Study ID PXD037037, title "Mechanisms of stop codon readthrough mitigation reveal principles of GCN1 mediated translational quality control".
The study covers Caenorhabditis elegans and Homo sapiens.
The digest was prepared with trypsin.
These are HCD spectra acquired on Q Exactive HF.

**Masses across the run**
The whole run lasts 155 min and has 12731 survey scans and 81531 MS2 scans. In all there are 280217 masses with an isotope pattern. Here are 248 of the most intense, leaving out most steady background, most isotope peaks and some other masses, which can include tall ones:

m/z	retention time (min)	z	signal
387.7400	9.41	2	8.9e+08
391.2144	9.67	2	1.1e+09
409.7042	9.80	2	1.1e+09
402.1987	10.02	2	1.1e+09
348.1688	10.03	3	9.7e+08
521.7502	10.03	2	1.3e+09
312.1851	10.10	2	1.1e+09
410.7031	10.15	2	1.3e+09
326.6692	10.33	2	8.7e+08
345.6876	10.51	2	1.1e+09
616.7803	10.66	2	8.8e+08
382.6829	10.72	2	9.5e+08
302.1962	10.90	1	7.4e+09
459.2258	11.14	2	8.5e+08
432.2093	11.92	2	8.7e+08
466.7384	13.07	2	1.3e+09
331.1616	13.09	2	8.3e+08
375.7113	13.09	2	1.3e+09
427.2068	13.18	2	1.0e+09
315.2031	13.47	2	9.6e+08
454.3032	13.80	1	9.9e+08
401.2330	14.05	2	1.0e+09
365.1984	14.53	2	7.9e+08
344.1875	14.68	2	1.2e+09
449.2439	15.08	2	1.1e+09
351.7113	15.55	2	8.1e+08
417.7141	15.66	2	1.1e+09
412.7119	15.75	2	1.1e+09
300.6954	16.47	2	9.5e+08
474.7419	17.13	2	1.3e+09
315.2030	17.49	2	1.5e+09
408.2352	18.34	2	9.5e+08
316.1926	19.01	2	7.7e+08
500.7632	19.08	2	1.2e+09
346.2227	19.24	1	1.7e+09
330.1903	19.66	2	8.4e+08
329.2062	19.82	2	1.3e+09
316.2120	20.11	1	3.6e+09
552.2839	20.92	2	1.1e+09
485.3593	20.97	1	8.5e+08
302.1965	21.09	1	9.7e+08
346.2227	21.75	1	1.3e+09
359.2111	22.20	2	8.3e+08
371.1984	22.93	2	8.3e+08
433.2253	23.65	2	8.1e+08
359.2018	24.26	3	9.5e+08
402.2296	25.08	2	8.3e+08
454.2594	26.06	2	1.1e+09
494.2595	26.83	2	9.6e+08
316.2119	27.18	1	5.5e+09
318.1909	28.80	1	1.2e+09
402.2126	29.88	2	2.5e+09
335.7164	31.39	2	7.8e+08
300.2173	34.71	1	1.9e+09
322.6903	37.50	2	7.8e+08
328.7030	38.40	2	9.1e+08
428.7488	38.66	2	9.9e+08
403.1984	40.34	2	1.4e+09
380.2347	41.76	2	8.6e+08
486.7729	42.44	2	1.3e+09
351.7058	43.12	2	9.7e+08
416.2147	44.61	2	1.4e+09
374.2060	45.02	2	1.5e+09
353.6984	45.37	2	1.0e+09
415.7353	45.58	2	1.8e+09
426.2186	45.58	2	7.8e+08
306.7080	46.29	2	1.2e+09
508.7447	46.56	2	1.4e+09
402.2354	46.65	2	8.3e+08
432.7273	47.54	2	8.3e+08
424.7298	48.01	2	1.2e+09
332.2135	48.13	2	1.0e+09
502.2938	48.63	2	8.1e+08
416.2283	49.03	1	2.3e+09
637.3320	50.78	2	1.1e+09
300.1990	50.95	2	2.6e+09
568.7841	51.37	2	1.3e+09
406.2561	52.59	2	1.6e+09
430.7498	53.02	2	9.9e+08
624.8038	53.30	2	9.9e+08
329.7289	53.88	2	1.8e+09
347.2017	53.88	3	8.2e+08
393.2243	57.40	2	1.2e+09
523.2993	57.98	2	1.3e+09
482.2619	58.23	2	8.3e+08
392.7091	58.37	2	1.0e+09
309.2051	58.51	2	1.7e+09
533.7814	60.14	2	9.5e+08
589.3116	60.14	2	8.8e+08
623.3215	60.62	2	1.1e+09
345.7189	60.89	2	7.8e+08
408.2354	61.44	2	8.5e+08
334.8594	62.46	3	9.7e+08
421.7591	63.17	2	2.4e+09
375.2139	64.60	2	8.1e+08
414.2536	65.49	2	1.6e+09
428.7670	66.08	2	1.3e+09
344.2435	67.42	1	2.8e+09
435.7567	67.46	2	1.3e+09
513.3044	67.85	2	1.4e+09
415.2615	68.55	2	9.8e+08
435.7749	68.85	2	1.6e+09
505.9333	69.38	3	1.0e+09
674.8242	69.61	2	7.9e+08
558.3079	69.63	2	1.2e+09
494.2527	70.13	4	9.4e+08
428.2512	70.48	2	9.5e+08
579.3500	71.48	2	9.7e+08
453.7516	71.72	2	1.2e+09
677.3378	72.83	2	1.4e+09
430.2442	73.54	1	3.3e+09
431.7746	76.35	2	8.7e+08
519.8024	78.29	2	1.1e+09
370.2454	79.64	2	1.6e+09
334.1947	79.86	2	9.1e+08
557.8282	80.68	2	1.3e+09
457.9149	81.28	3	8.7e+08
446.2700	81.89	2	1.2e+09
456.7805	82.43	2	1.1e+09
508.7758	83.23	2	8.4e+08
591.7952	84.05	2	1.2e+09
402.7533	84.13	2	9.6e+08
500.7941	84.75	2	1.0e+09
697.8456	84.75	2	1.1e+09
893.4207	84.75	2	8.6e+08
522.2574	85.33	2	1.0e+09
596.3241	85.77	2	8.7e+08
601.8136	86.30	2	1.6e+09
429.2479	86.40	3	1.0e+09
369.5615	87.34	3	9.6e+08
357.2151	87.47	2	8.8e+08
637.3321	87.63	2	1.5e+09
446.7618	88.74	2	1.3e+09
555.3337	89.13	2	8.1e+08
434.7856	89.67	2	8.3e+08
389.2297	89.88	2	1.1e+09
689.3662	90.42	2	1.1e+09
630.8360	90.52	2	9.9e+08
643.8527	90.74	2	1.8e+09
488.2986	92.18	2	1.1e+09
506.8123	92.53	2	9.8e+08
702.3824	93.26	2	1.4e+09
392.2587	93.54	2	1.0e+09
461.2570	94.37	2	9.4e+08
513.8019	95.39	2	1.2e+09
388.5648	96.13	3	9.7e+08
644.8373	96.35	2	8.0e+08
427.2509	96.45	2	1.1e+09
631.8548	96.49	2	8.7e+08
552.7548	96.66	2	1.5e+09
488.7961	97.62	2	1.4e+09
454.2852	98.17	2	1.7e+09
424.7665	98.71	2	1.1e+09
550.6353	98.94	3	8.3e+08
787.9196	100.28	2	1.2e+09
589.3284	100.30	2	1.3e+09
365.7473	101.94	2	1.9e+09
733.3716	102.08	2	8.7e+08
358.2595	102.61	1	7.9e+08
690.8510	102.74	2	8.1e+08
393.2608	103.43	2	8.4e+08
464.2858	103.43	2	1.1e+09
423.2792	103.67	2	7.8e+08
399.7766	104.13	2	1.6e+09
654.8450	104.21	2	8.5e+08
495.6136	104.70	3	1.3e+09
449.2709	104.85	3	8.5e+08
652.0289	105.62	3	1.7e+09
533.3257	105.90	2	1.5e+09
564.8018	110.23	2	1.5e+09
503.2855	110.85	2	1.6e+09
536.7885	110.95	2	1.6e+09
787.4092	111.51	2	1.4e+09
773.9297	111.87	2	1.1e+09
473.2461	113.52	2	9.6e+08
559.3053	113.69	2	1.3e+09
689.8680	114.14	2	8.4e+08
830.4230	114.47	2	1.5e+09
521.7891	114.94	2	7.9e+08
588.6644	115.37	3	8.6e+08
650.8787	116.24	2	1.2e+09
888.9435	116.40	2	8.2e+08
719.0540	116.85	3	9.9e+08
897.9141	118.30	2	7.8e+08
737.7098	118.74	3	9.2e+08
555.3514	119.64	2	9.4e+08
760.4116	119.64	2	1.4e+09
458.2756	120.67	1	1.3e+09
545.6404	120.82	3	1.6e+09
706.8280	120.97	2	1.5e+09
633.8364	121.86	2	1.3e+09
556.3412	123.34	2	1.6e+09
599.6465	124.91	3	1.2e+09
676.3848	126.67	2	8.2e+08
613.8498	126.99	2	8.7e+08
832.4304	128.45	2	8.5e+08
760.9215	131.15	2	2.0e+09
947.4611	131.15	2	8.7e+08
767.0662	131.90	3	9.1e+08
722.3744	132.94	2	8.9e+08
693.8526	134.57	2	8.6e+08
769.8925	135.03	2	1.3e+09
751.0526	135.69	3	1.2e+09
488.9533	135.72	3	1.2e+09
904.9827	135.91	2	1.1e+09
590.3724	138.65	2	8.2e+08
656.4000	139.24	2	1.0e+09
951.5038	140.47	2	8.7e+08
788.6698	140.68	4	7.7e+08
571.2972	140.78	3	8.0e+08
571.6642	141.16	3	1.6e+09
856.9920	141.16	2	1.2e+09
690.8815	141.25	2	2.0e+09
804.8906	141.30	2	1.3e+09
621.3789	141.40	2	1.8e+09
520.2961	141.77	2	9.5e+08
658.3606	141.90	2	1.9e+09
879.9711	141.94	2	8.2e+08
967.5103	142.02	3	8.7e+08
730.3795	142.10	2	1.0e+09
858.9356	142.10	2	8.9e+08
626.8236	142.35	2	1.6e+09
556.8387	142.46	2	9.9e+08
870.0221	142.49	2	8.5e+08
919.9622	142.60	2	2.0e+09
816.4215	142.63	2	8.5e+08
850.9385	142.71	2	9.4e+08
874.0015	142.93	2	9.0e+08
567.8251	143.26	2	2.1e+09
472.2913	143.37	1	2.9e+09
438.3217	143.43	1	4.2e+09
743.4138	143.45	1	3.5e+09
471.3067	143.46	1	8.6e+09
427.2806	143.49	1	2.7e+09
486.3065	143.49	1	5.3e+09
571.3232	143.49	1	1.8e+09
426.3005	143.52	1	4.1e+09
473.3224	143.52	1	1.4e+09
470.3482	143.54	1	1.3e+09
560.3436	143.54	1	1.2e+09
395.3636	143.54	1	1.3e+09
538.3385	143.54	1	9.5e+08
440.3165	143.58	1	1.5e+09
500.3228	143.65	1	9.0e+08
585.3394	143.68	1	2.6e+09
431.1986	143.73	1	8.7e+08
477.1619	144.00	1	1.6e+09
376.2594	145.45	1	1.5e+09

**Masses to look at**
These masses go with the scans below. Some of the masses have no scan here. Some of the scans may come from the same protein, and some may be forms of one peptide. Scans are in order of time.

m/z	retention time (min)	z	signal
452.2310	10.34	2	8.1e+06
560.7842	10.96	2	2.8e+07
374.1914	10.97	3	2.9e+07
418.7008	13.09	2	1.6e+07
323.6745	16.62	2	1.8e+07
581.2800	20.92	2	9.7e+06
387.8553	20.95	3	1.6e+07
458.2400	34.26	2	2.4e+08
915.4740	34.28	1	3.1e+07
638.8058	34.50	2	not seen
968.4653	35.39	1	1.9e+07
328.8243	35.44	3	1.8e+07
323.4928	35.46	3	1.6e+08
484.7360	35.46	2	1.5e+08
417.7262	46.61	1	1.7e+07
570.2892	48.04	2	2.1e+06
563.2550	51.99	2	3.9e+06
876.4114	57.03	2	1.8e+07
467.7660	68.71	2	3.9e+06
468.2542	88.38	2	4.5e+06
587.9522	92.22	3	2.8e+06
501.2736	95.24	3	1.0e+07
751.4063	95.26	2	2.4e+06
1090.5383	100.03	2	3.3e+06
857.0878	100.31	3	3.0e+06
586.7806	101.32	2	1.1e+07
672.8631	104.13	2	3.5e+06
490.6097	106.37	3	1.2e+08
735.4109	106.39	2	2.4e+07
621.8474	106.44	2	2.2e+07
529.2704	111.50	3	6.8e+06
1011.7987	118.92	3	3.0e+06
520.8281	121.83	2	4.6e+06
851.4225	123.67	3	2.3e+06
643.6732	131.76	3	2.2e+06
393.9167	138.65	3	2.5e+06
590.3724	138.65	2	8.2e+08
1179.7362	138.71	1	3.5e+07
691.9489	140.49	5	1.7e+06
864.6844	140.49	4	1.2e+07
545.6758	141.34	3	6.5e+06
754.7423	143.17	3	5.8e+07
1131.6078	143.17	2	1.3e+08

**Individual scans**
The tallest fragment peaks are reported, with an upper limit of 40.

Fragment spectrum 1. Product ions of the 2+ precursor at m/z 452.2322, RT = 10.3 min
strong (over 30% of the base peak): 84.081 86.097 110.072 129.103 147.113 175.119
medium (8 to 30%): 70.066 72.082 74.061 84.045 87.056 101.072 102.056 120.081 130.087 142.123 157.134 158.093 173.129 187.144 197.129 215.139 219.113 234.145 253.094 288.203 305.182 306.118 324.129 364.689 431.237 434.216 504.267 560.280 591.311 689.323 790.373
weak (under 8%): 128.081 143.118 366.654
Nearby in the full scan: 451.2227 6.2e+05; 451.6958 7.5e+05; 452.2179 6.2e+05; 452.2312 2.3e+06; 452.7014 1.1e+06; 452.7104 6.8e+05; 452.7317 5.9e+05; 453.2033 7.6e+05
Annotation:
175.119 → y1 +R
431.237 → y3 +QQ
560.280 → y4 +E
689.323 → y5 +E
790.373 → y6 +T
215.139 → b2 +LT
158.093 → y1-NH3
197.129 → b2-H2O
187.144 → a2
74.061 → imm T
84.045 → imm E-H2O
86.097 → imm L/I
101.072 → imm Q
102.056 → imm E
Peptide: LTEEQQR
How sure: almost certain, 99%

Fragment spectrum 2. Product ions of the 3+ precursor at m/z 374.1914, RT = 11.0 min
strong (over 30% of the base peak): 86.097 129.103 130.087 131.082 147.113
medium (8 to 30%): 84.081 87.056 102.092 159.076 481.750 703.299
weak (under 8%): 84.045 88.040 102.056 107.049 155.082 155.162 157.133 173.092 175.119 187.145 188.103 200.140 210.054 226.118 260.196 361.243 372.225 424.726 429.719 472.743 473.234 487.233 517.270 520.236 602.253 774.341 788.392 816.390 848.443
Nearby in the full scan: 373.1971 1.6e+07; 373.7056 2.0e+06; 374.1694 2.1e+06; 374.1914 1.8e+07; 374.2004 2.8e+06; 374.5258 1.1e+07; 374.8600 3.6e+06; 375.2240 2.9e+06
Annotation:
147.113 → y1 +K
260.196 → y2 +L
361.243 → y3 +T
848.443 → y7
424.726 → y7++
481.750 → y8++ +N
517.270 → y9++ +A
159.076 → b2 +SA
129.103 → y1-H2O
130.087 → y1-NH3
472.743 → y8-H2O++
473.234 → y8-NH3++
131.082 → a2
84.081 → imm K-NH3
86.097 → imm L/I
87.056 → imm N
88.040 → imm D
Peptide: SANTDRDTLK
How sure: almost certain, 99%

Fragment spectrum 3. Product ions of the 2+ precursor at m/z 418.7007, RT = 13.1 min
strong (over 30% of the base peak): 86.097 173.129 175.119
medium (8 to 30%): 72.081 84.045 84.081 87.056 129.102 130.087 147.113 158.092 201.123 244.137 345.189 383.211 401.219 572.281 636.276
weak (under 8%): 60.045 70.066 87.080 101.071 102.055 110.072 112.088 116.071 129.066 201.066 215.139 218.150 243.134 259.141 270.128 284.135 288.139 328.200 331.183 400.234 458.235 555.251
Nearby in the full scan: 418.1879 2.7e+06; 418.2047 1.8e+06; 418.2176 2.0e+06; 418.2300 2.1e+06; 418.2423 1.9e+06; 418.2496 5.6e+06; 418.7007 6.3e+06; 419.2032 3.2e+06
Annotation: no assignments
Peptide: no peptide assigned

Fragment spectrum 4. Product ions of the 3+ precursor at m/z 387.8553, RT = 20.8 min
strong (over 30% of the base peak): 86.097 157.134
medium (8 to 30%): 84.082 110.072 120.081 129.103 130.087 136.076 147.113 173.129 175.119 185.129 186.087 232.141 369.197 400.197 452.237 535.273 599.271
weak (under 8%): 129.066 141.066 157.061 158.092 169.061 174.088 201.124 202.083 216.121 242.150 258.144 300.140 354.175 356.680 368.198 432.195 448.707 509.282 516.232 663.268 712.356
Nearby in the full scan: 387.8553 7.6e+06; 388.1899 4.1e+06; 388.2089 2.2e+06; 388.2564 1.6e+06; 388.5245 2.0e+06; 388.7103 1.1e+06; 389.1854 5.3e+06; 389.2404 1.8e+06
Annotation:
175.119 → y1 +R
232.141 → y2 +G
369.197 → y3 +H
516.232 → y4 +M(+15.99)
663.268 → y5 +M(+15.99)
432.195 → y7++ +SL
185.129 → b2 +LA
158.092 → y1-NH3
452.237 → y4-CH4SO
599.271 → y5-CH4SO
712.356 → y6-CH4SO
400.197 → y7-CH4SO++
157.134 → a2
173.129 → int. SL-CO
174.088 → int. NS-CO
186.087 → int. AN
201.124 → int. SL
202.083 → int. NS
86.097 → imm L/I
110.072 → imm H
Peptide: LANSLM(+15.99)M(+15.99)HGR
How sure: almost certain, 99%

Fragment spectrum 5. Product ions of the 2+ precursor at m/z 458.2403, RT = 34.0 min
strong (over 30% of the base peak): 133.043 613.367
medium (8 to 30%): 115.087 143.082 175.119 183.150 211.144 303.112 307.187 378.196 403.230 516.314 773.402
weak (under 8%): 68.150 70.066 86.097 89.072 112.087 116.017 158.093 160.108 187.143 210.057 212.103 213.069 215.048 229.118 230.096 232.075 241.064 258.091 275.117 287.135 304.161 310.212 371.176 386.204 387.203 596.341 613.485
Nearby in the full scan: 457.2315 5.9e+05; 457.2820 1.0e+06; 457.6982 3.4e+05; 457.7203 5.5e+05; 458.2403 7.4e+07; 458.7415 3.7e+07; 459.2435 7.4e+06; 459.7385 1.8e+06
Annotation:
175.119 → y1 +R
304.161 → y2 +E
403.230 → y3 +V
516.314 → y4 +I
613.367 → y5 +P
307.187 → y5++
773.402 → y6 +C(+57.02)
387.203 → y6++
143.082 → b2 +AA
303.112 → b3 +C(+57.02)
158.093 → y1-NH3
287.135 → y2-NH3
386.204 → y3-NH3
596.341 → y5-NH3
378.196 → y6-H2O++
115.087 → a2
275.117 → a3
183.150 → int. PI-CO
211.144 → int. PI
229.118 → int. VE
230.096 → int. C(+57.02)P-CO
232.075 → int. AC(+57.02)
258.091 → int. C(+57.02)P
310.212 → int. PIV
371.176 → int. C(+57.02)PI
70.066 → imm P
86.097 → imm L/I
112.087 → imm R-NH3
133.043 → imm C(cam)
Peptide: AAC(+57.02)PIVER
How sure: almost certain, 99%

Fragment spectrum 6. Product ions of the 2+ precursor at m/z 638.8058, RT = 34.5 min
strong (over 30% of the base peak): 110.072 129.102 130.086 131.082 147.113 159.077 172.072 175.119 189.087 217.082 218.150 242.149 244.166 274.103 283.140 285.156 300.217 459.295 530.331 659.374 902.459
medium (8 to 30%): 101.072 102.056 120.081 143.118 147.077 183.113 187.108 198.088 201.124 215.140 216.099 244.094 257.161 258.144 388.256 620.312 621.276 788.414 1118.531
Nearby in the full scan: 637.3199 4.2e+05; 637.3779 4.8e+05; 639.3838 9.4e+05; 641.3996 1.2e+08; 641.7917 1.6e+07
Annotation:
147.113 → y1 +K
218.150 → y2 +A
388.256 → y4 +GL
459.295 → y5 +A
530.331 → y6 +A
659.374 → y7 +E
788.414 → y8 +E
902.459 → y9 +N
1118.531 → y11 +DT
159.077 → b2 +SA
274.103 → b3 +D
129.102 → y1-H2O
130.086 → y1-NH3
201.124 → y2-NH3
131.082 → a2
189.087 → int. DT-CO
198.088 → int. TN-H2O
216.099 → int. TN
217.082 → int. DT
242.149 → int. AGL
244.094 → int. NE
102.056 → imm E
Peptide: SADTNEEAAGLAK
How sure: almost certain, 99%

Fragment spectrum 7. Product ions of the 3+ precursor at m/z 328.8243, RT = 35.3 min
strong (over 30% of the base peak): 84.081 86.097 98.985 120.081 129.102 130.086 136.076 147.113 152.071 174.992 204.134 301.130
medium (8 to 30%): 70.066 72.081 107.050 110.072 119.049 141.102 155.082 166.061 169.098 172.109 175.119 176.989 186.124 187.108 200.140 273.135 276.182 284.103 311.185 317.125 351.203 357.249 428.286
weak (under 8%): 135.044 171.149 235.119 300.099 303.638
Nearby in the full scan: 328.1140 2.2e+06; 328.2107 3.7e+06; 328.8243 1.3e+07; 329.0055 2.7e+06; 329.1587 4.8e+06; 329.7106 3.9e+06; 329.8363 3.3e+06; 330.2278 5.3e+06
Annotation:
147.113 → y1 +K
204.134 → y2 +G
351.203 → y3 +F
301.130 → b2 +YH
129.102 → y1-H2O
130.086 → y1-NH3
186.124 → y2-H2O
187.108 → y2-NH3
273.135 → a2
70.066 → imm P
84.081 → imm K-NH3
110.072 → imm H
120.081 → imm F
136.076 → imm Y
Peptide: YHP(+15.99)GYFGK
How sure: more likely than not, 65%
Also possible: anything else, less likely, 35%

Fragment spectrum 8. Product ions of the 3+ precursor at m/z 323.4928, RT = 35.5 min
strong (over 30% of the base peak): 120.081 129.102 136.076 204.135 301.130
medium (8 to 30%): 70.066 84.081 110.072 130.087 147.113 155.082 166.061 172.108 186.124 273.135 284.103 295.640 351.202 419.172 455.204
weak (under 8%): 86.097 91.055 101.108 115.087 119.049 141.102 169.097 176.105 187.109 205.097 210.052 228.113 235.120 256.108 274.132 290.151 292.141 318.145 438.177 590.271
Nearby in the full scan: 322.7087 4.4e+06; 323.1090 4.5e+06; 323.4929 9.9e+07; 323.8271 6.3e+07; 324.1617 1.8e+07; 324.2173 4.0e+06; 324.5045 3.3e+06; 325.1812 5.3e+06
Annotation:
147.113 → y1 +K
204.135 → y2 +G
351.202 → y3 +F
176.105 → y3++
301.130 → b2 +YH
455.204 → b4 +PG
129.102 → y1-H2O
130.087 → y1-NH3
186.124 → y2-H2O
187.109 → y2-NH3
273.135 → a2
155.082 → int. PG
205.097 → int. FG
235.120 → int. HP
292.141 → int. HPG
318.145 → int. PGY
70.066 → imm P
84.081 → imm K-NH3
101.108 → imm K
110.072 → imm H
120.081 → imm F
136.076 → imm Y
Peptide: YHPGYFGK
How sure: almost certain, 99%

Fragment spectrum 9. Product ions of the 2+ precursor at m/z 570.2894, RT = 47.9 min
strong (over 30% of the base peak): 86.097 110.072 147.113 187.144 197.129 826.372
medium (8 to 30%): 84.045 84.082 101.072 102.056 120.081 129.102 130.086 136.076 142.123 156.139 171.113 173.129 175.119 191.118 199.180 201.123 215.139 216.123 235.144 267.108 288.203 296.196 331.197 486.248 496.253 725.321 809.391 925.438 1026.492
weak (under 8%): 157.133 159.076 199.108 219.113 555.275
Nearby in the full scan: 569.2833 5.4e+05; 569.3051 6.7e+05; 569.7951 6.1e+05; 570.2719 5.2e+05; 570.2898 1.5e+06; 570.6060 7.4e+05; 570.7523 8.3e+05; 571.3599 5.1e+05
Annotation:
175.119 → y1 +R
496.253 → y4 +TYG
725.321 → y7 +GGD
826.372 → y8 +T
925.438 → y9 +V
1026.492 → y10 +T
215.139 → b2 +IT
197.129 → b2-H2O
296.196 → b3-H2O
187.144 → a2
159.076 → int. TG
173.129 → int. TV-CO
201.123 → int. TV
86.097 → imm L/I
136.076 → imm Y
Peptide: ITVTGGDTYGR
How sure: almost certain, 99%

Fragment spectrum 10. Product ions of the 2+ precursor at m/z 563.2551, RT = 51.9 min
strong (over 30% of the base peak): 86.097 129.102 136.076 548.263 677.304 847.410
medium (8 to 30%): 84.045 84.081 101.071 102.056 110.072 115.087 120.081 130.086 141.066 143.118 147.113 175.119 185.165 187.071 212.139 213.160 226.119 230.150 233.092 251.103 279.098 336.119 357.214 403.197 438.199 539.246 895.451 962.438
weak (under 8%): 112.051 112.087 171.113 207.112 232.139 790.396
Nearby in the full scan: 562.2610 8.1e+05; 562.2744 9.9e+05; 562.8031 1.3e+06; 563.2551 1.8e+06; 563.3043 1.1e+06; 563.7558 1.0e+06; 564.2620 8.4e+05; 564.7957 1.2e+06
Annotation:
175.119 → y1 +R
232.139 → y2 +G
548.263 → y5 +GQM
677.304 → y6 +E
790.396 → y7 +L
847.410 → y8 +G
962.438 → y9 +N(+0.98)
279.098 → b2 +YN(+0.98)
336.119 → b3 +G
251.103 → a2
143.118 → int. GL-CO
171.113 → int. GL
187.071 → int. EG
84.045 → imm E-H2O
86.097 → imm L/I
101.071 → imm Q
102.056 → imm E
112.087 → imm R-NH3
136.076 → imm Y
Peptide: YN(+0.98)GLEGQMGR
How sure: almost certain, 99%

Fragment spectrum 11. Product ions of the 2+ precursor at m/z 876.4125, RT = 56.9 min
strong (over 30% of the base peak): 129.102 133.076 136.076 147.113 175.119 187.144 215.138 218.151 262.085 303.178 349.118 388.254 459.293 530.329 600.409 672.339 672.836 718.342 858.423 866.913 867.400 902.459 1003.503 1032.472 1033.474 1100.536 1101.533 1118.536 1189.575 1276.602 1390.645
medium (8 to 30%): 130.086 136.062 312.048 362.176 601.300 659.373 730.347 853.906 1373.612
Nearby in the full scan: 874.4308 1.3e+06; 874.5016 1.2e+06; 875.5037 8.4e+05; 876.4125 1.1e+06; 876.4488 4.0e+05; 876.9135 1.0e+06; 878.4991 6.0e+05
Against scan 6, this peptide measures about 475.21 Da heavier. Shared peaks include scan 6's y1, y2, y4, y5, y6, y7, y9 and y11.
Annotation:
147.113 → y1 +K
218.151 → y2 +A
388.254 → y4 +GL
459.293 → y5 +A
530.329 → y6 +A
659.373 → y7 +E
902.459 → y9 +NE
1003.503 → y10 +T
1118.536 → y11 +D
1189.575 → y12 +A
1276.602 → y13 +S
1390.645 → y14 +N
215.138 → b2 +TL
362.176 → b3 +M(+15.99)
129.102 → y1-H2O
130.086 → y1-NH3
1100.536 → y11-H2O
1373.612 → y14-NH3
187.144 → a2
867.400 → precursor-H2O++
262.085 → int. M(+15.99)N
349.118 → int. M(+15.99)NS
Peptide: TLM(+15.99)NSADTNEEAAGLAK
How sure: almost certain, 99%

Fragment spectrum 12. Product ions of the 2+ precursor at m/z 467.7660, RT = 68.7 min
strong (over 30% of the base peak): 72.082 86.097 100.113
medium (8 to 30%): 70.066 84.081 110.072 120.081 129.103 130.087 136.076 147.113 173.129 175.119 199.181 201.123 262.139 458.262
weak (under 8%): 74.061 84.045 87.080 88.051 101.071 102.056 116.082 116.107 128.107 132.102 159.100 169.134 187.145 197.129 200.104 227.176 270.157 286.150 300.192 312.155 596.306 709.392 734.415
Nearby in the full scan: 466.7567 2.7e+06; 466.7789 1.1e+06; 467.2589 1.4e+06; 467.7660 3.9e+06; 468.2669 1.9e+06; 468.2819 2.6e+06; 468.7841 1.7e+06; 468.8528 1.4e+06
Annotation:
147.113 → y1 +K
262.139 → y2 +D
458.262 → y4 +PV
734.415 → y6 +YL
201.123 → b2 +VT
129.103 → y1-H2O
130.087 → y1-NH3
173.129 → a2
169.134 → int. PV-CO
197.129 → int. PV
312.155 → int. PVD
70.066 → imm P
72.082 → imm V
74.061 → imm T
84.081 → imm K-NH3
86.097 → imm L/I
136.076 → imm Y
Peptide: VTYLPVDK
How sure: almost certain, 98%

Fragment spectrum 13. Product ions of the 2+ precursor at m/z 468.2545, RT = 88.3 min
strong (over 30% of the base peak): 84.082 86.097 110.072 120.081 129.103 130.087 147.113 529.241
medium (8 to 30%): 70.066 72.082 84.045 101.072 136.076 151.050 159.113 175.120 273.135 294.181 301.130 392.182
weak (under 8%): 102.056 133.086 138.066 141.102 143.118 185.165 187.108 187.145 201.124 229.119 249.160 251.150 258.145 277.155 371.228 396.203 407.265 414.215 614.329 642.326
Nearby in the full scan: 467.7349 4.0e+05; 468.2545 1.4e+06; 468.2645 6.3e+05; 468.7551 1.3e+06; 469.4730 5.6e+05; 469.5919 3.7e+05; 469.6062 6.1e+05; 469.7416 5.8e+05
Annotation:
147.113 → y1 +K
294.181 → y2 +F
407.265 → y3 +I
301.130 → b2 +HY
414.215 → b3 +L
529.241 → b4 +D
642.326 → b5 +I
129.103 → y1-H2O
130.087 → y1-NH3
277.155 → y2-NH3
396.203 → b3-H2O
273.135 → a2
614.329 → a5
201.124 → int. LD-CO
229.119 → int. LD
392.182 → int. YLD
84.082 → imm K-NH3
86.097 → imm L/I
110.072 → imm H
120.081 → imm F
136.076 → imm Y
Peptide: HYLDIFK
How sure: almost certain, 98%

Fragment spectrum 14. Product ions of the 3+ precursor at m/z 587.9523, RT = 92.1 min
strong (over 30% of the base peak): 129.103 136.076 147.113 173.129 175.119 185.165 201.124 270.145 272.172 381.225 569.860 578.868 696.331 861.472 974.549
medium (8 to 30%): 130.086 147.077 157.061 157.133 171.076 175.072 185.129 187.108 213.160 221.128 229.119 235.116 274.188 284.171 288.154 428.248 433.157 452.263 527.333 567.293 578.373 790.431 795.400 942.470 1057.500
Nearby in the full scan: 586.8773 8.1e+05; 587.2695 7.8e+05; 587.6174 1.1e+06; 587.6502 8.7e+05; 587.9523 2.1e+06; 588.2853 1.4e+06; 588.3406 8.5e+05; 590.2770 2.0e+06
Annotation:
147.113 → y1 +K
284.171 → y2 +H
381.225 → y3 +P
452.263 → y4 +A
567.293 → y5 +D
696.331 → y6 +E
795.400 → y7 +V
942.470 → y8 +F
1057.500 → y9 +D
175.072 → b2 +SS
288.154 → b3 +I
129.103 → y1-H2O
130.086 → y1-NH3
157.061 → b2-H2O
270.145 → b3-H2O
147.077 → a2
433.157 → int. STED
Peptide: SSIVSTEDFVEDAPHK as its M+1 isotope
How sure: almost certain, 99%

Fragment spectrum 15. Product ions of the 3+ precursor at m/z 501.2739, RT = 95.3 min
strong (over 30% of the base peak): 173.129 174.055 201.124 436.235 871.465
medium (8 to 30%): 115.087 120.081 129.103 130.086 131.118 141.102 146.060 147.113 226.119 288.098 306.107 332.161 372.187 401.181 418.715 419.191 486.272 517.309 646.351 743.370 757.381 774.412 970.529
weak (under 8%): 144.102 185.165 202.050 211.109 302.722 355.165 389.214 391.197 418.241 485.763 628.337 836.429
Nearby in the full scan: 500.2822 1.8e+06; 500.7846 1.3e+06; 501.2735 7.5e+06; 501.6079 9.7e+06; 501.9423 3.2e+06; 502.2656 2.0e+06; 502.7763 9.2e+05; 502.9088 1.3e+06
Annotation:
147.113 → y1 +K
418.241 → y3 +RD
517.309 → y4 +V
646.351 → y5 +E
774.412 → y6 +Q
871.465 → y7 +P
436.235 → y7++
970.529 → y8 +V
485.763 → y8++
332.161 → b2 +LW(+31.99)
419.191 → b3 +S
129.103 → y1-H2O
130.086 → y1-NH3
628.337 → y5-H2O
757.381 → y6-NH3
401.181 → b3-H2O
391.197 → a3
173.129 → int. SL-CO
201.124 → int. SL
226.119 → int. PQ
288.098 → int. W(+31.99)S-H2O
306.107 → int. W(+31.99)S
Peptide: LW(+31.99)SLVPQEVRDK
How sure: highly likely, 90%

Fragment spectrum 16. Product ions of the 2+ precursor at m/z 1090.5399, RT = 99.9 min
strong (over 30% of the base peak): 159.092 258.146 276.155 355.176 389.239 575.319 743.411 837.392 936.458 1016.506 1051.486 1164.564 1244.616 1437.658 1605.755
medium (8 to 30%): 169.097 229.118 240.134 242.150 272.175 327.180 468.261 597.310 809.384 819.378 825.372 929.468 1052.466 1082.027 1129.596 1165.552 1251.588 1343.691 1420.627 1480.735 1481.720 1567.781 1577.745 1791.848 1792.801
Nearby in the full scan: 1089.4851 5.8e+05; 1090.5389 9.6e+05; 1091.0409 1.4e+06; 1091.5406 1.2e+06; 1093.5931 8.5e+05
Annotation:
276.155 → y2 +EK
389.239 → y3 +I
575.319 → y4 +W
743.411 → y6 +PA
929.468 → y8 +GE
1016.506 → y9 +S
1129.596 → y10 +I
1244.616 → y11 +D
1343.691 → y12 +V
1480.735 → y13 +H
1567.781 → y14 +S
242.150 → b3 +AAV
837.392 → b9
936.458 → b10 +V
1051.486 → b11 +D
1164.564 → b12 +I
1251.588 → b13 +S
1437.658 → b15 +GE
1605.755 → b17 +PA
1791.848 → b18 +W
258.146 → y2-H2O
819.378 → b9-H2O
1420.627 → b15-NH3
1082.027 → precursor-NH3++
169.097 → int. PA
229.118 → int. VE
355.176 → int. PAW
468.261 → int. PAWI
159.092 → imm W
Peptide: AAVENGASHVDISGEPAWIEK
How sure: almost certain, 99%

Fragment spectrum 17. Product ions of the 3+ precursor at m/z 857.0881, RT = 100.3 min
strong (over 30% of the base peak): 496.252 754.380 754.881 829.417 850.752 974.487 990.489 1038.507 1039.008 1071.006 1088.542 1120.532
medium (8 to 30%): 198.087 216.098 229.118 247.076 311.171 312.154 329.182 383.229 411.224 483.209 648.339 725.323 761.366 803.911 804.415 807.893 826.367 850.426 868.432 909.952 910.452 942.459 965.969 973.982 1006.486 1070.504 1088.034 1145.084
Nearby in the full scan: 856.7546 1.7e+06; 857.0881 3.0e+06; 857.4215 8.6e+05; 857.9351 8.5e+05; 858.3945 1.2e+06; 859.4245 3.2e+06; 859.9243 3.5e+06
Annotation:
496.252 → y4
725.323 → y7 +GGD
826.367 → y8 +T
648.339 → y12++
754.380 → y14++ +PD
803.911 → y15++ +V
868.432 → y16++ +E
1070.504 → y19++ +EQM(+15.99)
216.098 → b2 +QS
329.182 → b3 +L
1038.507 → y19-CH4SO++
198.087 → b2-H2O
311.171 → b3-H2O
312.154 → b3-NH3
411.224 → b4-NH3
850.752 → precursor-NH3+++
754.881 → y14++ iso1
804.415 → y15++ iso1
1039.008 → y19-CH4SO++ iso1
1071.006 → y19++ iso1
Peptide: QSLVEQM(+15.99)EVPDRITVTGGDTYGR as its M+2 isotope
How sure: about even, 60%
Also possible: QSLVEQ(+0.98)M(+15.99)EVPDRITVTGGDTYGR as its M+1 isotope, less likely, 30%
The 1 Da shift has two readings: isotope or deamidation.

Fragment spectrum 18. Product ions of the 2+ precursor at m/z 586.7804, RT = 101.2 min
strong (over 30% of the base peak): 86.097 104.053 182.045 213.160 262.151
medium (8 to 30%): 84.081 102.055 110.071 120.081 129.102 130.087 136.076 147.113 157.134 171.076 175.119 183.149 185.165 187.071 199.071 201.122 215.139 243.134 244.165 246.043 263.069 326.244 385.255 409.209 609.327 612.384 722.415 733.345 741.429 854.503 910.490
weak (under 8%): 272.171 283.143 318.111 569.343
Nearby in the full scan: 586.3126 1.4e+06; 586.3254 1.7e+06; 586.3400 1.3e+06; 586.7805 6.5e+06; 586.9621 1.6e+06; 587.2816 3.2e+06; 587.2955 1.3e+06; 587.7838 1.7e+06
Annotation:
147.113 → y1 +K
409.209 → y3 +FD
609.327 → y5 +SL
722.415 → y6 +I
910.490 → y8 +ST
263.069 → b2 +DM(+15.99)
129.102 → y1-H2O
130.087 → y1-NH3
199.071 → b2-CH4SO
84.081 → imm K-NH3
86.097 → imm L/I
104.053 → imm M
120.081 → imm F
Peptide: DM(+15.99)STISLFDK
How sure: almost certain, 99%

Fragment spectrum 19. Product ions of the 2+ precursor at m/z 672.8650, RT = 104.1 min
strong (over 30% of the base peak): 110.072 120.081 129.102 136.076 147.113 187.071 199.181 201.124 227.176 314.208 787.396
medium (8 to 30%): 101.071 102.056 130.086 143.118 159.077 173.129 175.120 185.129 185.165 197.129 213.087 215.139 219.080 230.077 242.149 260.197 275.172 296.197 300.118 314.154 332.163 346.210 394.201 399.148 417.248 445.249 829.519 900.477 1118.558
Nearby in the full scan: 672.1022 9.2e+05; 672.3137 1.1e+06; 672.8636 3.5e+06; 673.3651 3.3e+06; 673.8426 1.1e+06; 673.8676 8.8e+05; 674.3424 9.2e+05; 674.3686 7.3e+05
Annotation:
147.113 → y1 +K
275.172 → y3 +GA
346.210 → y4 +A
417.248 → y5 +A
787.396 → y9
394.201 → y9++
900.477 → y10 +L
1118.558 → y12 +SM
227.176 → b2 +LL
314.208 → b3 +S
445.249 → b4 +M
129.102 → y1-H2O
130.086 → y1-NH3
201.124 → y2-NH3
296.197 → b3-H2O
199.181 → a2
159.077 → int. DA-CO
187.071 → int. DA
219.080 → int. SM
300.118 → int. PSD
314.154 → int. LSM-H2O
332.163 → int. LSM
Peptide: LLSMLPSDAAAGAK
How sure: almost certain, 99%

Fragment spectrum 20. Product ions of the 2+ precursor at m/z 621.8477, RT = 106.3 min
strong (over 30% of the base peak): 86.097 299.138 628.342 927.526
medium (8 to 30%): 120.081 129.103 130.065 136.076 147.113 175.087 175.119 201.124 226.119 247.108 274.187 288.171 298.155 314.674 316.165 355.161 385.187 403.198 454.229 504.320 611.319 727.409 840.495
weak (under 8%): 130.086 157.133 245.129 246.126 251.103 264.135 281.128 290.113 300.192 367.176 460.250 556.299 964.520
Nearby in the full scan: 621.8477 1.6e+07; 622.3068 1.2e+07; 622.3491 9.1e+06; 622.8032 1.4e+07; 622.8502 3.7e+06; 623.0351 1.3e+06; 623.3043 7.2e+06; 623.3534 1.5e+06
Annotation:
175.119 → y1 +R
274.187 → y2 +V
628.342 → y5 +PQE
314.674 → y5++
727.409 → y6 +V
840.495 → y7 +L
927.526 → y8 +S
316.165 → b2 +LW(+15.99)
403.198 → b3 +S
611.319 → y5-NH3
556.299 → y9-H2O++
298.155 → b2-H2O
385.187 → b3-H2O
288.171 → a2
201.124 → int. SL
226.119 → int. PQ
290.113 → int. W(+15.99)S
300.192 → int. SLV
355.161 → int. PQE
454.229 → int. VPQE
86.097 → imm L/I
Peptide: LW(+15.99)SLVPQEVR
How sure: more likely than not, 70%
Also possible: anything else, less likely, 30%

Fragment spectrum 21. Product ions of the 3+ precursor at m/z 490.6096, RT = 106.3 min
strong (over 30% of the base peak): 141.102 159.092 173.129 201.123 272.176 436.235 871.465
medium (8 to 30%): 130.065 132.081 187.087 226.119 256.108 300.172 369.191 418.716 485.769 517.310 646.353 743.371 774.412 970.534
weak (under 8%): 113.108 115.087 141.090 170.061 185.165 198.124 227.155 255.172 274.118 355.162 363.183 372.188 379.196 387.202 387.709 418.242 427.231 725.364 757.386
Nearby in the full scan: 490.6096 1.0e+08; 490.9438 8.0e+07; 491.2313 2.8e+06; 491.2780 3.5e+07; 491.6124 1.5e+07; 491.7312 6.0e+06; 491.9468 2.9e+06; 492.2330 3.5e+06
Against scan 15, this peptide measures about 31.99 Da lighter. Shared peaks include that scan's y3, y4, y5, y6, y7, y7++, y8 and y8++. Shifted by that mass: that scan's b2 to 300.172, b3 to 387.202.
Annotation:
418.242 → y3 +RDK
517.310 → y4 +V
646.353 → y5 +E
774.412 → y6 +Q
387.709 → y6++
871.465 → y7 +P
436.235 → y7++
970.534 → y8 +V
485.769 → y8++
300.172 → b2 +LW
387.202 → b3 +S
757.386 → y6-NH3
379.196 → y6-NH3++
427.231 → y7-H2O++
369.191 → b3-H2O
272.176 → a2
173.129 → int. SL-CO
198.124 → int. PQ-CO
201.123 → int. SL
226.119 → int. PQ
256.108 → int. WS-H2O
274.118 → int. WS
355.162 → int. PQE
725.364 → int. PQEVRD
159.092 → imm W
Peptide: LWSLVPQEVRDK
How sure: almost certain, 98%

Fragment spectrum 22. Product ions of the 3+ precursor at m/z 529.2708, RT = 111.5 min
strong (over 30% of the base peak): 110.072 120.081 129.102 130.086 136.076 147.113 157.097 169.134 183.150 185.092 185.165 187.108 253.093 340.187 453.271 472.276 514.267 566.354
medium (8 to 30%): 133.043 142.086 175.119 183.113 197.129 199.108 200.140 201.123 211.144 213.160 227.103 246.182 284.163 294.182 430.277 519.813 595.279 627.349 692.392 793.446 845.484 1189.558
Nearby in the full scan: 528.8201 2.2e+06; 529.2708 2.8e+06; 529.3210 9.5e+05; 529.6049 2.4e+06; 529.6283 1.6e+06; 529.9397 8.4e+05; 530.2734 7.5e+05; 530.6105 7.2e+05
Annotation:
147.113 → y1 +K
294.182 → y2 +F
514.267 → y4 +GY
627.349 → y5 +L
1189.558 → y9
595.279 → y9++
185.092 → b2 +SP
284.163 → b3 +V
129.102 → y1-H2O
130.086 → y1-NH3
157.097 → a2
120.081 → imm F
133.043 → imm C(cam)
136.076 → imm Y
Peptide: SPVIDC(+57.02)TK(+58.01)LGYFK
How sure: more likely than not, 70%
Also possible: anything else, less likely, 30%

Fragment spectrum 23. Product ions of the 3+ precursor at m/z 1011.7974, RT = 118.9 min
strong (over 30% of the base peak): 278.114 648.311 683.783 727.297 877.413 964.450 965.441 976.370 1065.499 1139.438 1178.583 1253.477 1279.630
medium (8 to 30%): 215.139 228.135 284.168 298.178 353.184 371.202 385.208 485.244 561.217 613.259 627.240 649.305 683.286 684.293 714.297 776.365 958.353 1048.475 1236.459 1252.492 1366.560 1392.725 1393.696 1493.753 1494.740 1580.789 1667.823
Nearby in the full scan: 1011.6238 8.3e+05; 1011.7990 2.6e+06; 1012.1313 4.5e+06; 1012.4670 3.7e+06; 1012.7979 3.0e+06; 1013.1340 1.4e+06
Annotation:
284.168 → y2 +HK
371.202 → y3 +S
485.244 → y4 +N
648.311 → y5 +Y
776.365 → y6 +Q
877.413 → y7 +T
964.450 → y8 +S
1065.499 → y9 +T
1178.583 → y10 +L
1279.630 → y11 +T
1392.725 → y12 +L
1493.753 → y13 +T
1580.789 → y14 +S
1667.823 → y15 +S
976.370 → b9
1139.438 → b10 +Y
1253.477 → b11 +N
1366.560 → b12 +L
1048.475 → y9-NH3
958.353 → b9-H2O
1236.459 → b11-NH3
215.139 → int. TL
228.135 → int. NL
278.114 → int. YN
Peptide: TPQN(+0.98)SADC(+57.02)TYNLSSTLTLTSTQYNSHK
How sure: more likely than not, 65%
Also possible: TPQNSADC(+57.02)TYN(+0.98)LSSTLTLTSTQYNSHK, less likely, 10%; TPQ(+0.98)NSADC(+57.02)TYNLSSTLTLTSTQYNSHK, less likely, 10%
Localization is not certain.

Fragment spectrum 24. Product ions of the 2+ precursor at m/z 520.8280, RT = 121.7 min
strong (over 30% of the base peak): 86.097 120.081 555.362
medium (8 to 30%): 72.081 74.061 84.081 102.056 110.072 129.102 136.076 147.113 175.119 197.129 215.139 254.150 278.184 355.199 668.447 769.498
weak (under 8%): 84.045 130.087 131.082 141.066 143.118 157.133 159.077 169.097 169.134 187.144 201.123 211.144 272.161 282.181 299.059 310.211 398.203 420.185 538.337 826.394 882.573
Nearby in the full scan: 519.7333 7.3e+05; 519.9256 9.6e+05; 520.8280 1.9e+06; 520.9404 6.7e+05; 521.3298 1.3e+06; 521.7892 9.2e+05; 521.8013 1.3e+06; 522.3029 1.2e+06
Annotation:
175.119 → y1 +R
555.362 → y5
278.184 → y5++
668.447 → y6 +L
769.498 → y7 +T
882.573 → y8 +L
159.077 → b2 +GT
272.161 → b3 +L
538.337 → y5-NH3
141.066 → b2-H2O
254.150 → b3-H2O
355.199 → b4-H2O
131.082 → a2
169.097 → int. PA
187.144 → int. TL-CO
197.129 → int. TL-H2O
211.144 → int. LP
215.139 → int. TL
282.181 → int. LPA
72.081 → imm V
74.061 → imm T
86.097 → imm L/I
Peptide: GTLTLPAIVR
How sure: almost certain, 99%

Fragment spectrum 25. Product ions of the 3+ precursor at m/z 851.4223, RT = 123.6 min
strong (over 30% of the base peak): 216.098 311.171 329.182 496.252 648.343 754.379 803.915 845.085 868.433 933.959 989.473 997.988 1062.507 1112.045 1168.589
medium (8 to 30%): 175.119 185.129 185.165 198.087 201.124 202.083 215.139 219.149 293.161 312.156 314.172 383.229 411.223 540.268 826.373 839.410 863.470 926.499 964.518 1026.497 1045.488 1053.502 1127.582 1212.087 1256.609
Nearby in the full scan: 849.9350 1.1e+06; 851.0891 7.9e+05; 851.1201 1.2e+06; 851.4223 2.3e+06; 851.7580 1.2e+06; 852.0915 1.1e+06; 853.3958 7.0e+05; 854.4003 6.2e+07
Annotation:
175.119 → y1 +R
496.252 → y4 +TYG
826.373 → y8
1026.497 → y10 +TV
648.343 → y12++ +RI
754.379 → y14++ +PD
803.915 → y15++ +V
868.433 → y16++ +E
933.959 → y17++ +M
997.988 → y18++ +Q
1062.507 → y19++ +E
1112.045 → y20++ +V
1168.589 → y21++ +L
1212.087 → y22++ +S
216.098 → b2 +QS
329.182 → b3 +L
989.473 → y18-NH3++
1053.502 → y19-H2O++
198.087 → b2-H2O
311.171 → b3-H2O
312.156 → b3-NH3
411.223 → b4-NH3
540.268 → b5-NH3
845.085 → precursor-H2O+++
201.124 → int. SL
215.139 → int. IT
Peptide: QSLVEQMEVPDRITVTGGDTYGR as its M+1 isotope
How sure: almost certain, 99%

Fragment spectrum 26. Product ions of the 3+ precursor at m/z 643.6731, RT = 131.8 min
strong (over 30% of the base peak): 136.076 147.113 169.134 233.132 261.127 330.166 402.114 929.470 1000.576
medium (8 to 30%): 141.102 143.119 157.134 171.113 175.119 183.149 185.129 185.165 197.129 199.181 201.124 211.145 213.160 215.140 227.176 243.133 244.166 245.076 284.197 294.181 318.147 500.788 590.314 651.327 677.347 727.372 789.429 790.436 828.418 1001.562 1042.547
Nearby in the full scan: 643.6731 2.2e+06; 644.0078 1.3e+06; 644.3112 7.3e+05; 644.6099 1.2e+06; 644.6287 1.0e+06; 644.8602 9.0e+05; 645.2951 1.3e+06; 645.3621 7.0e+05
Annotation:
147.113 → y1 +K
590.314 → y5
727.372 → y6 +H
828.418 → y7 +T
929.470 → y8 +T
1042.547 → y9 +I
261.127 → b2 +M(+15.99)I
318.147 → b3 +G
197.129 → b2-CH4SO
233.132 → a2
284.197 → int. IGL
Peptide: M(+15.99)IGLLEDVITTHESNIK
How sure: almost certain, 99%

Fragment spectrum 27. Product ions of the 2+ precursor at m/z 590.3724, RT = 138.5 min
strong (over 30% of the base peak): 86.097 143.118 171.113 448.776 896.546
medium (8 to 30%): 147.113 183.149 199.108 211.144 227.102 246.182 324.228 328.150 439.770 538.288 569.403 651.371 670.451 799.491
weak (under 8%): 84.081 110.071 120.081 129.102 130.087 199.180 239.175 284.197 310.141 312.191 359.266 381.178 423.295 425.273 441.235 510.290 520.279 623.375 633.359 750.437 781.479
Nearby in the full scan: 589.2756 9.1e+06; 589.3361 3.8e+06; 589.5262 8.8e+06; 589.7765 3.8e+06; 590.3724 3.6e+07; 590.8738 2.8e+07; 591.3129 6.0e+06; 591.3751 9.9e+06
Annotation:
147.113 → y1 +K
246.182 → y2 +V
359.266 → y3 +I
569.403 → y5 +PL
670.451 → y6 +T
799.491 → y7 +E
896.546 → y8 +P
448.776 → y8++
171.113 → b2 +GL
284.197 → b3 +L
510.290 → b5 +PE
129.102 → y1-H2O
130.087 → y1-NH3
781.479 → y7-H2O
439.770 → y8-H2O++
143.118 → a2
183.149 → int. LP-CO
199.108 → int. TP
211.144 → int. LP
227.102 → int. PE
310.141 → int. PET-H2O
312.191 → int. TPL
324.228 → int. LLP
328.150 → int. PET
423.295 → int. PLIV
425.273 → int. TPLI
441.235 → int. LPET
538.288 → int. PETPL
651.371 → int. PETPLI
84.081 → imm K-NH3
86.097 → imm L/I
Peptide: GLLPETPLIVK
How sure: almost certain, 99%

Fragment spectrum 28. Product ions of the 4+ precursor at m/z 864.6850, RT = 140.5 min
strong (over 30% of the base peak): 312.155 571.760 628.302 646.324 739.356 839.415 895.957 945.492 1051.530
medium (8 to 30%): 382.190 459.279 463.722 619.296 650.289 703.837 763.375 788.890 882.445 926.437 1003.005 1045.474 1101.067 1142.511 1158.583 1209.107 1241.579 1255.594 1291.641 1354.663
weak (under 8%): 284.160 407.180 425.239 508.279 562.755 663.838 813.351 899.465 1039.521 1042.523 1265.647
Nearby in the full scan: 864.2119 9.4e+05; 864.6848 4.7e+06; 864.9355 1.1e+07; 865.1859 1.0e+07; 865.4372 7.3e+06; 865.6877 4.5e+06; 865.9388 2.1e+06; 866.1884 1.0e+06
Annotation:
459.279 → y3 +QRR
899.465 → y7
1291.641 → y10 +TQY
646.324 → y10++
703.837 → y11++ +D
739.356 → y12++ +A
788.890 → y13++ +V
839.415 → y14++ +T
895.957 → y15++ +L
945.492 → y16++ +V
1003.005 → y17++ +D
1051.530 → y18++ +P
1101.067 → y19++ +V
1158.583 → y20++ +D
1209.107 → y21++ +T
1265.647 → y22++ +L
763.375 → b7
382.190 → b7++
926.437 → b8 +Y
463.722 → b8++
1039.521 → b9 +L
1255.594 → b11 +TD
628.302 → b11++
1354.663 → b12 +V
882.445 → y7-NH3
1042.523 → y18-H2O++
619.296 → b11-H2O++
312.155 → int. DVP
425.239 → int. PDVL
650.289 → int. PTENAH
Peptide: LPTENAHYLTDVPDVLTVADTQYPVEDQRR
How sure: almost certain, 98%

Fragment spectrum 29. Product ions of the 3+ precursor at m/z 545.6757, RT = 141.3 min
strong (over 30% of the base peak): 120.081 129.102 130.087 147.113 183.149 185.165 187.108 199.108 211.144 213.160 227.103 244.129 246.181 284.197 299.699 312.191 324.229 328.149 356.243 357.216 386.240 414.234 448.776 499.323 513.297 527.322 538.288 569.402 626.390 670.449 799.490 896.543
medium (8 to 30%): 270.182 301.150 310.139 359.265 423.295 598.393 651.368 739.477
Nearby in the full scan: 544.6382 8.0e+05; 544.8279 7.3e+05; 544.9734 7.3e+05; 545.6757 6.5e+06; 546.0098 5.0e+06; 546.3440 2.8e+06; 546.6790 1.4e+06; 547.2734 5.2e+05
Relative to scan 27, the neutral mass is about 455.28 Da heavier. Shared peaks include scan 27's y1, y2, y3, y5, y6, y7, y8 and y8++. Shifted by that mass: that scan's b2 to 626.390 (b6 here), b3 to 739.477 (b7 here).
Annotation:
147.113 → y1 +K
246.181 → y2 +V
359.265 → y3 +I
569.402 → y5 +PL
670.449 → y6 +T
799.490 → y7 +E
896.543 → y8 +P
448.776 → y8++
213.160 → b2 +VL
270.182 → b3 +G
626.390 → b6 +K(+58.01)GL
739.477 → b7 +L
129.102 → y1-H2O
130.087 → y1-NH3
185.165 → a2
598.393 → a6
183.149 → int. LP-CO
199.108 → int. TP
211.144 → int. LP
227.103 → int. PE
244.129 → int. GK(+58.01)
284.197 → int. GLL
301.150 → int. GK(+58.01)G
310.139 → int. PET-H2O
312.191 → int. TPL
324.229 → int. LLP
328.149 → int. PET
357.216 → int. LGK(+58.01)
414.234 → int. LGK(+58.01)G
423.295 → int. PLIV
538.288 → int. PETPL
651.368 → int. PETPLI
Peptide: VLGK(+58.01)GLLPETPLIVK
How sure: more likely than not, 70%
Also possible: anything else, less likely, 30%

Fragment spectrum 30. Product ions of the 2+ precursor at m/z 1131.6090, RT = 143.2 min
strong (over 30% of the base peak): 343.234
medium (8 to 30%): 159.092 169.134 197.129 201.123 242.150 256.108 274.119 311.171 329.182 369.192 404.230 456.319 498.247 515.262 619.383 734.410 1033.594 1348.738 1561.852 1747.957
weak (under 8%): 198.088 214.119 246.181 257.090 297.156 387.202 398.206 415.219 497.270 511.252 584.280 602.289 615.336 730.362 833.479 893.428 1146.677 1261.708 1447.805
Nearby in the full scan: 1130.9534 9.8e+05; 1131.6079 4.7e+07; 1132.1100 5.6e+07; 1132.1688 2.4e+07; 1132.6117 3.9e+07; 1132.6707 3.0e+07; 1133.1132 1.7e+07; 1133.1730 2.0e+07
Annotation:
246.181 → y2 +VK
343.234 → y3 +P
456.319 → y4 +I
619.383 → y5 +Y
734.410 → y6 +D
833.479 → y7 +V
1033.594 → y9 +SL
1146.677 → y10 +I
1261.708 → y11 +D
1348.738 → y12 +S
1447.805 → y13 +V
1561.852 → y14 +N
1747.957 → y16 +SV
274.119 → b2 +WS
387.202 → b3 +L
515.262 → b4 +Q
602.289 → b5 +S
256.108 → b2-H2O
369.192 → b3-H2O
584.280 → b5-H2O
169.134 → int. PV-CO
197.129 → int. PV
201.123 → int. SL
214.119 → int. VN
242.150 → int. LQ
311.171 → int. SLQ-H2O
329.182 → int. SLQ
415.219 → int. VSDI
159.092 → imm W
Peptide: WSLQSVNVSDISLVDYIPVK
How sure: almost certain, 99%

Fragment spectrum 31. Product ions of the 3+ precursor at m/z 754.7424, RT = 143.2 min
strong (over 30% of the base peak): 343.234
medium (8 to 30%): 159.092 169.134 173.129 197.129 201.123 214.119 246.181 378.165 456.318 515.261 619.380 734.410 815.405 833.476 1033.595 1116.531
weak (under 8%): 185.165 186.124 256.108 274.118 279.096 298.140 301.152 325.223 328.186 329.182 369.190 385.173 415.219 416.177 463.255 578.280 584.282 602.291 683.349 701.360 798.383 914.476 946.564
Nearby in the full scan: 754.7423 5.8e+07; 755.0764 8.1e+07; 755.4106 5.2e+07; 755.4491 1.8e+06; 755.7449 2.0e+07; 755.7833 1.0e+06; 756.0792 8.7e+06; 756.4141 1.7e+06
Same neutral mass as scan 30, in a different charge state and at about the same time. Shared peaks include that scan's b5, y2, y3, y4, y5, y6, y7 and y9.
Annotation:
246.181 → y2 +VK
343.234 → y3 +P
456.318 → y4 +I
619.380 → y5 +Y
734.410 → y6 +D
833.476 → y7 +V
946.564 → y8 +L
1033.595 → y9 +S
274.118 → b2 +WS
515.261 → b4 +LQ
602.291 → b5 +S
701.360 → b6 +V
815.405 → b7 +N
914.476 → b8 +V
1116.531 → b10 +SD
325.223 → y3-H2O
256.108 → b2-H2O
369.190 → b3-H2O
584.282 → b5-H2O
683.349 → b6-H2O
798.383 → b7-NH3
169.134 → int. PV-CO
173.129 → int. SL-CO
186.124 → int. VN-CO
197.129 → int. PV
201.123 → int. SL
214.119 → int. VN
279.096 → int. DY
301.152 → int. SVN
328.186 → int. LVD
329.182 → int. SLQ
378.165 → int. VDY
415.219 → int. VSDI
416.177 → int. NVSD
159.092 → imm W
Peptide: WSLQSVNVSDISLVDYIPVK
How sure: almost certain, 99%

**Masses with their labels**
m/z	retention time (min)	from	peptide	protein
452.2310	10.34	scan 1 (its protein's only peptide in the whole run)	LTEEQQR	EF-hand domain-containing protein (Q22159) (rests on one peptide)
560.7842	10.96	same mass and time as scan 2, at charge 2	SANTDRDTLK	4D656
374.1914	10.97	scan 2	SANTDRDTLK	4D656
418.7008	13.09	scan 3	not assigned	-
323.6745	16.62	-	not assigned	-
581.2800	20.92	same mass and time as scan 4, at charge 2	LANSLM(+15.99)M(+15.99)HGR	rps-5
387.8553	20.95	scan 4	LANSLM(+15.99)M(+15.99)HGR	rps-5
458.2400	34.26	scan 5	AAC(+57.02)PIVER	rps-5
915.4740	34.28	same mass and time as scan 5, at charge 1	AAC(+57.02)PIVER	rps-5
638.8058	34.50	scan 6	SADTNEEAAGLAK	4D656
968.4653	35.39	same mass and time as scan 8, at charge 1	YHPGYFGK	rpl-27a
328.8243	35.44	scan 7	YHP(+15.99)GYFGK (uncertain)	rpl-27a, if the peptide is right
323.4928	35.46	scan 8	YHPGYFGK	rpl-27a
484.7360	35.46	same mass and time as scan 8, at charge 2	YHPGYFGK	rpl-27a
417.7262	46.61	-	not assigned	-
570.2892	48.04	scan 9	ITVTGGDTYGR	mff-2
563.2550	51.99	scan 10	YN(+0.98)GLEGQMGR	4D656
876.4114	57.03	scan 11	TLM(+15.99)NSADTNEEAAGLAK	4D656
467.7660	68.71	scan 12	VTYLPVDK	nfs-1
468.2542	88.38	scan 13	HYLDIFK	ncx-1
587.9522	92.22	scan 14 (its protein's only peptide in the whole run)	SSIVSTEDFVEDAPHK as its M+1 isotope	znfx-1 (rests on one peptide)
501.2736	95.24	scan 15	LW(+31.99)SLVPQEVRDK	rpl-27a
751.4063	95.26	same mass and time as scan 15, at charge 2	LW(+31.99)SLVPQEVRDK	rpl-27a
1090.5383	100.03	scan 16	AAVENGASHVDISGEPAWIEK	ldp-1
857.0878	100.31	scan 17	QSLVEQM(+15.99)EVPDRITVTGGDTYGR as its M+2 isotope (uncertain)	mff-2
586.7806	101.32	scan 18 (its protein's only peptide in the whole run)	DM(+15.99)STISLFDK	Chloride channel protein CLC-d (Q95R11) (rests on one peptide)
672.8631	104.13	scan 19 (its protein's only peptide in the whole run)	LLSMLPSDAAAGAK	ArgoN domain-containing protein (Q95PZ6) (rests on one peptide)
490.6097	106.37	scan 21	LWSLVPQEVRDK	rpl-27a
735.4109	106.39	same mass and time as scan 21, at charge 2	LWSLVPQEVRDK	rpl-27a
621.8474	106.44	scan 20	LW(+15.99)SLVPQEVR (uncertain)	rpl-27a, if the peptide is right
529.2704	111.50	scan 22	SPVIDC(+57.02)TK(+58.01)LGYFK (uncertain)	rpl-27a, if the peptide is right
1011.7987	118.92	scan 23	TPQN(+0.98)SADC(+57.02)TYNLSSTLTLTSTQYNSHK (site uncertain)	-
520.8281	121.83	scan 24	GTLTLPAIVR	sft-1
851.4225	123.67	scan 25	QSLVEQMEVPDRITVTGGDTYGR as its M+1 isotope	mff-2
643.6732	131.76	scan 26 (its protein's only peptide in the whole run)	M(+15.99)IGLLEDVITTHESNIK	CHK kinase-like domain-containing protein (Q20974) (rests on one peptide)
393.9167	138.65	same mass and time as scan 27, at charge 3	GLLPETPLIVK	rpl-27a
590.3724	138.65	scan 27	GLLPETPLIVK	rpl-27a
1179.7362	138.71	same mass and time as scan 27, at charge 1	GLLPETPLIVK	rpl-27a
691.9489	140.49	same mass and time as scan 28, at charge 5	LPTENAHYLTDVPDVLTVADTQYPVEDQRR	mff-2
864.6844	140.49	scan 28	LPTENAHYLTDVPDVLTVADTQYPVEDQRR	mff-2
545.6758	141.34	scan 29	VLGK(+58.01)GLLPETPLIVK (uncertain)	rpl-27a, if the peptide is right
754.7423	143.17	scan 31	WSLQSVNVSDISLVDYIPVK	rps-5
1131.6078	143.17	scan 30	WSLQSVNVSDISLVDYIPVK	rps-5

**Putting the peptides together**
- Scans 2, 6, 10 and 11: 4 peptides of Endoplasmic reticulum transmembrane protein (4D656, G5EBI0). These scans cover residues 73-82, 147-163 and 174-183 of its 213 residues.
- Scans 4, 5, 30 and 31: 3 peptides of Small ribosomal subunit protein uS7 (rps-5, P49041). These scans cover residues 29-48 and 70-87 of its 210 residues.
- Scans 8, 15, 21 and 27: 3 peptides of Large ribosomal subunit protein uL15 (rpl-27a, Q9BKU5). These scans cover residues 48-55, 78-89 and 112-122 of its 145 residues. Scans 7, 20, 22 and 29 may belong here too.
- Scans 9, 17, 25 and 28: 3 peptides of Mitochondrial fission factor (mff-2, P91344). These scans cover residues 28-50 and 62-91 of its 161 residues.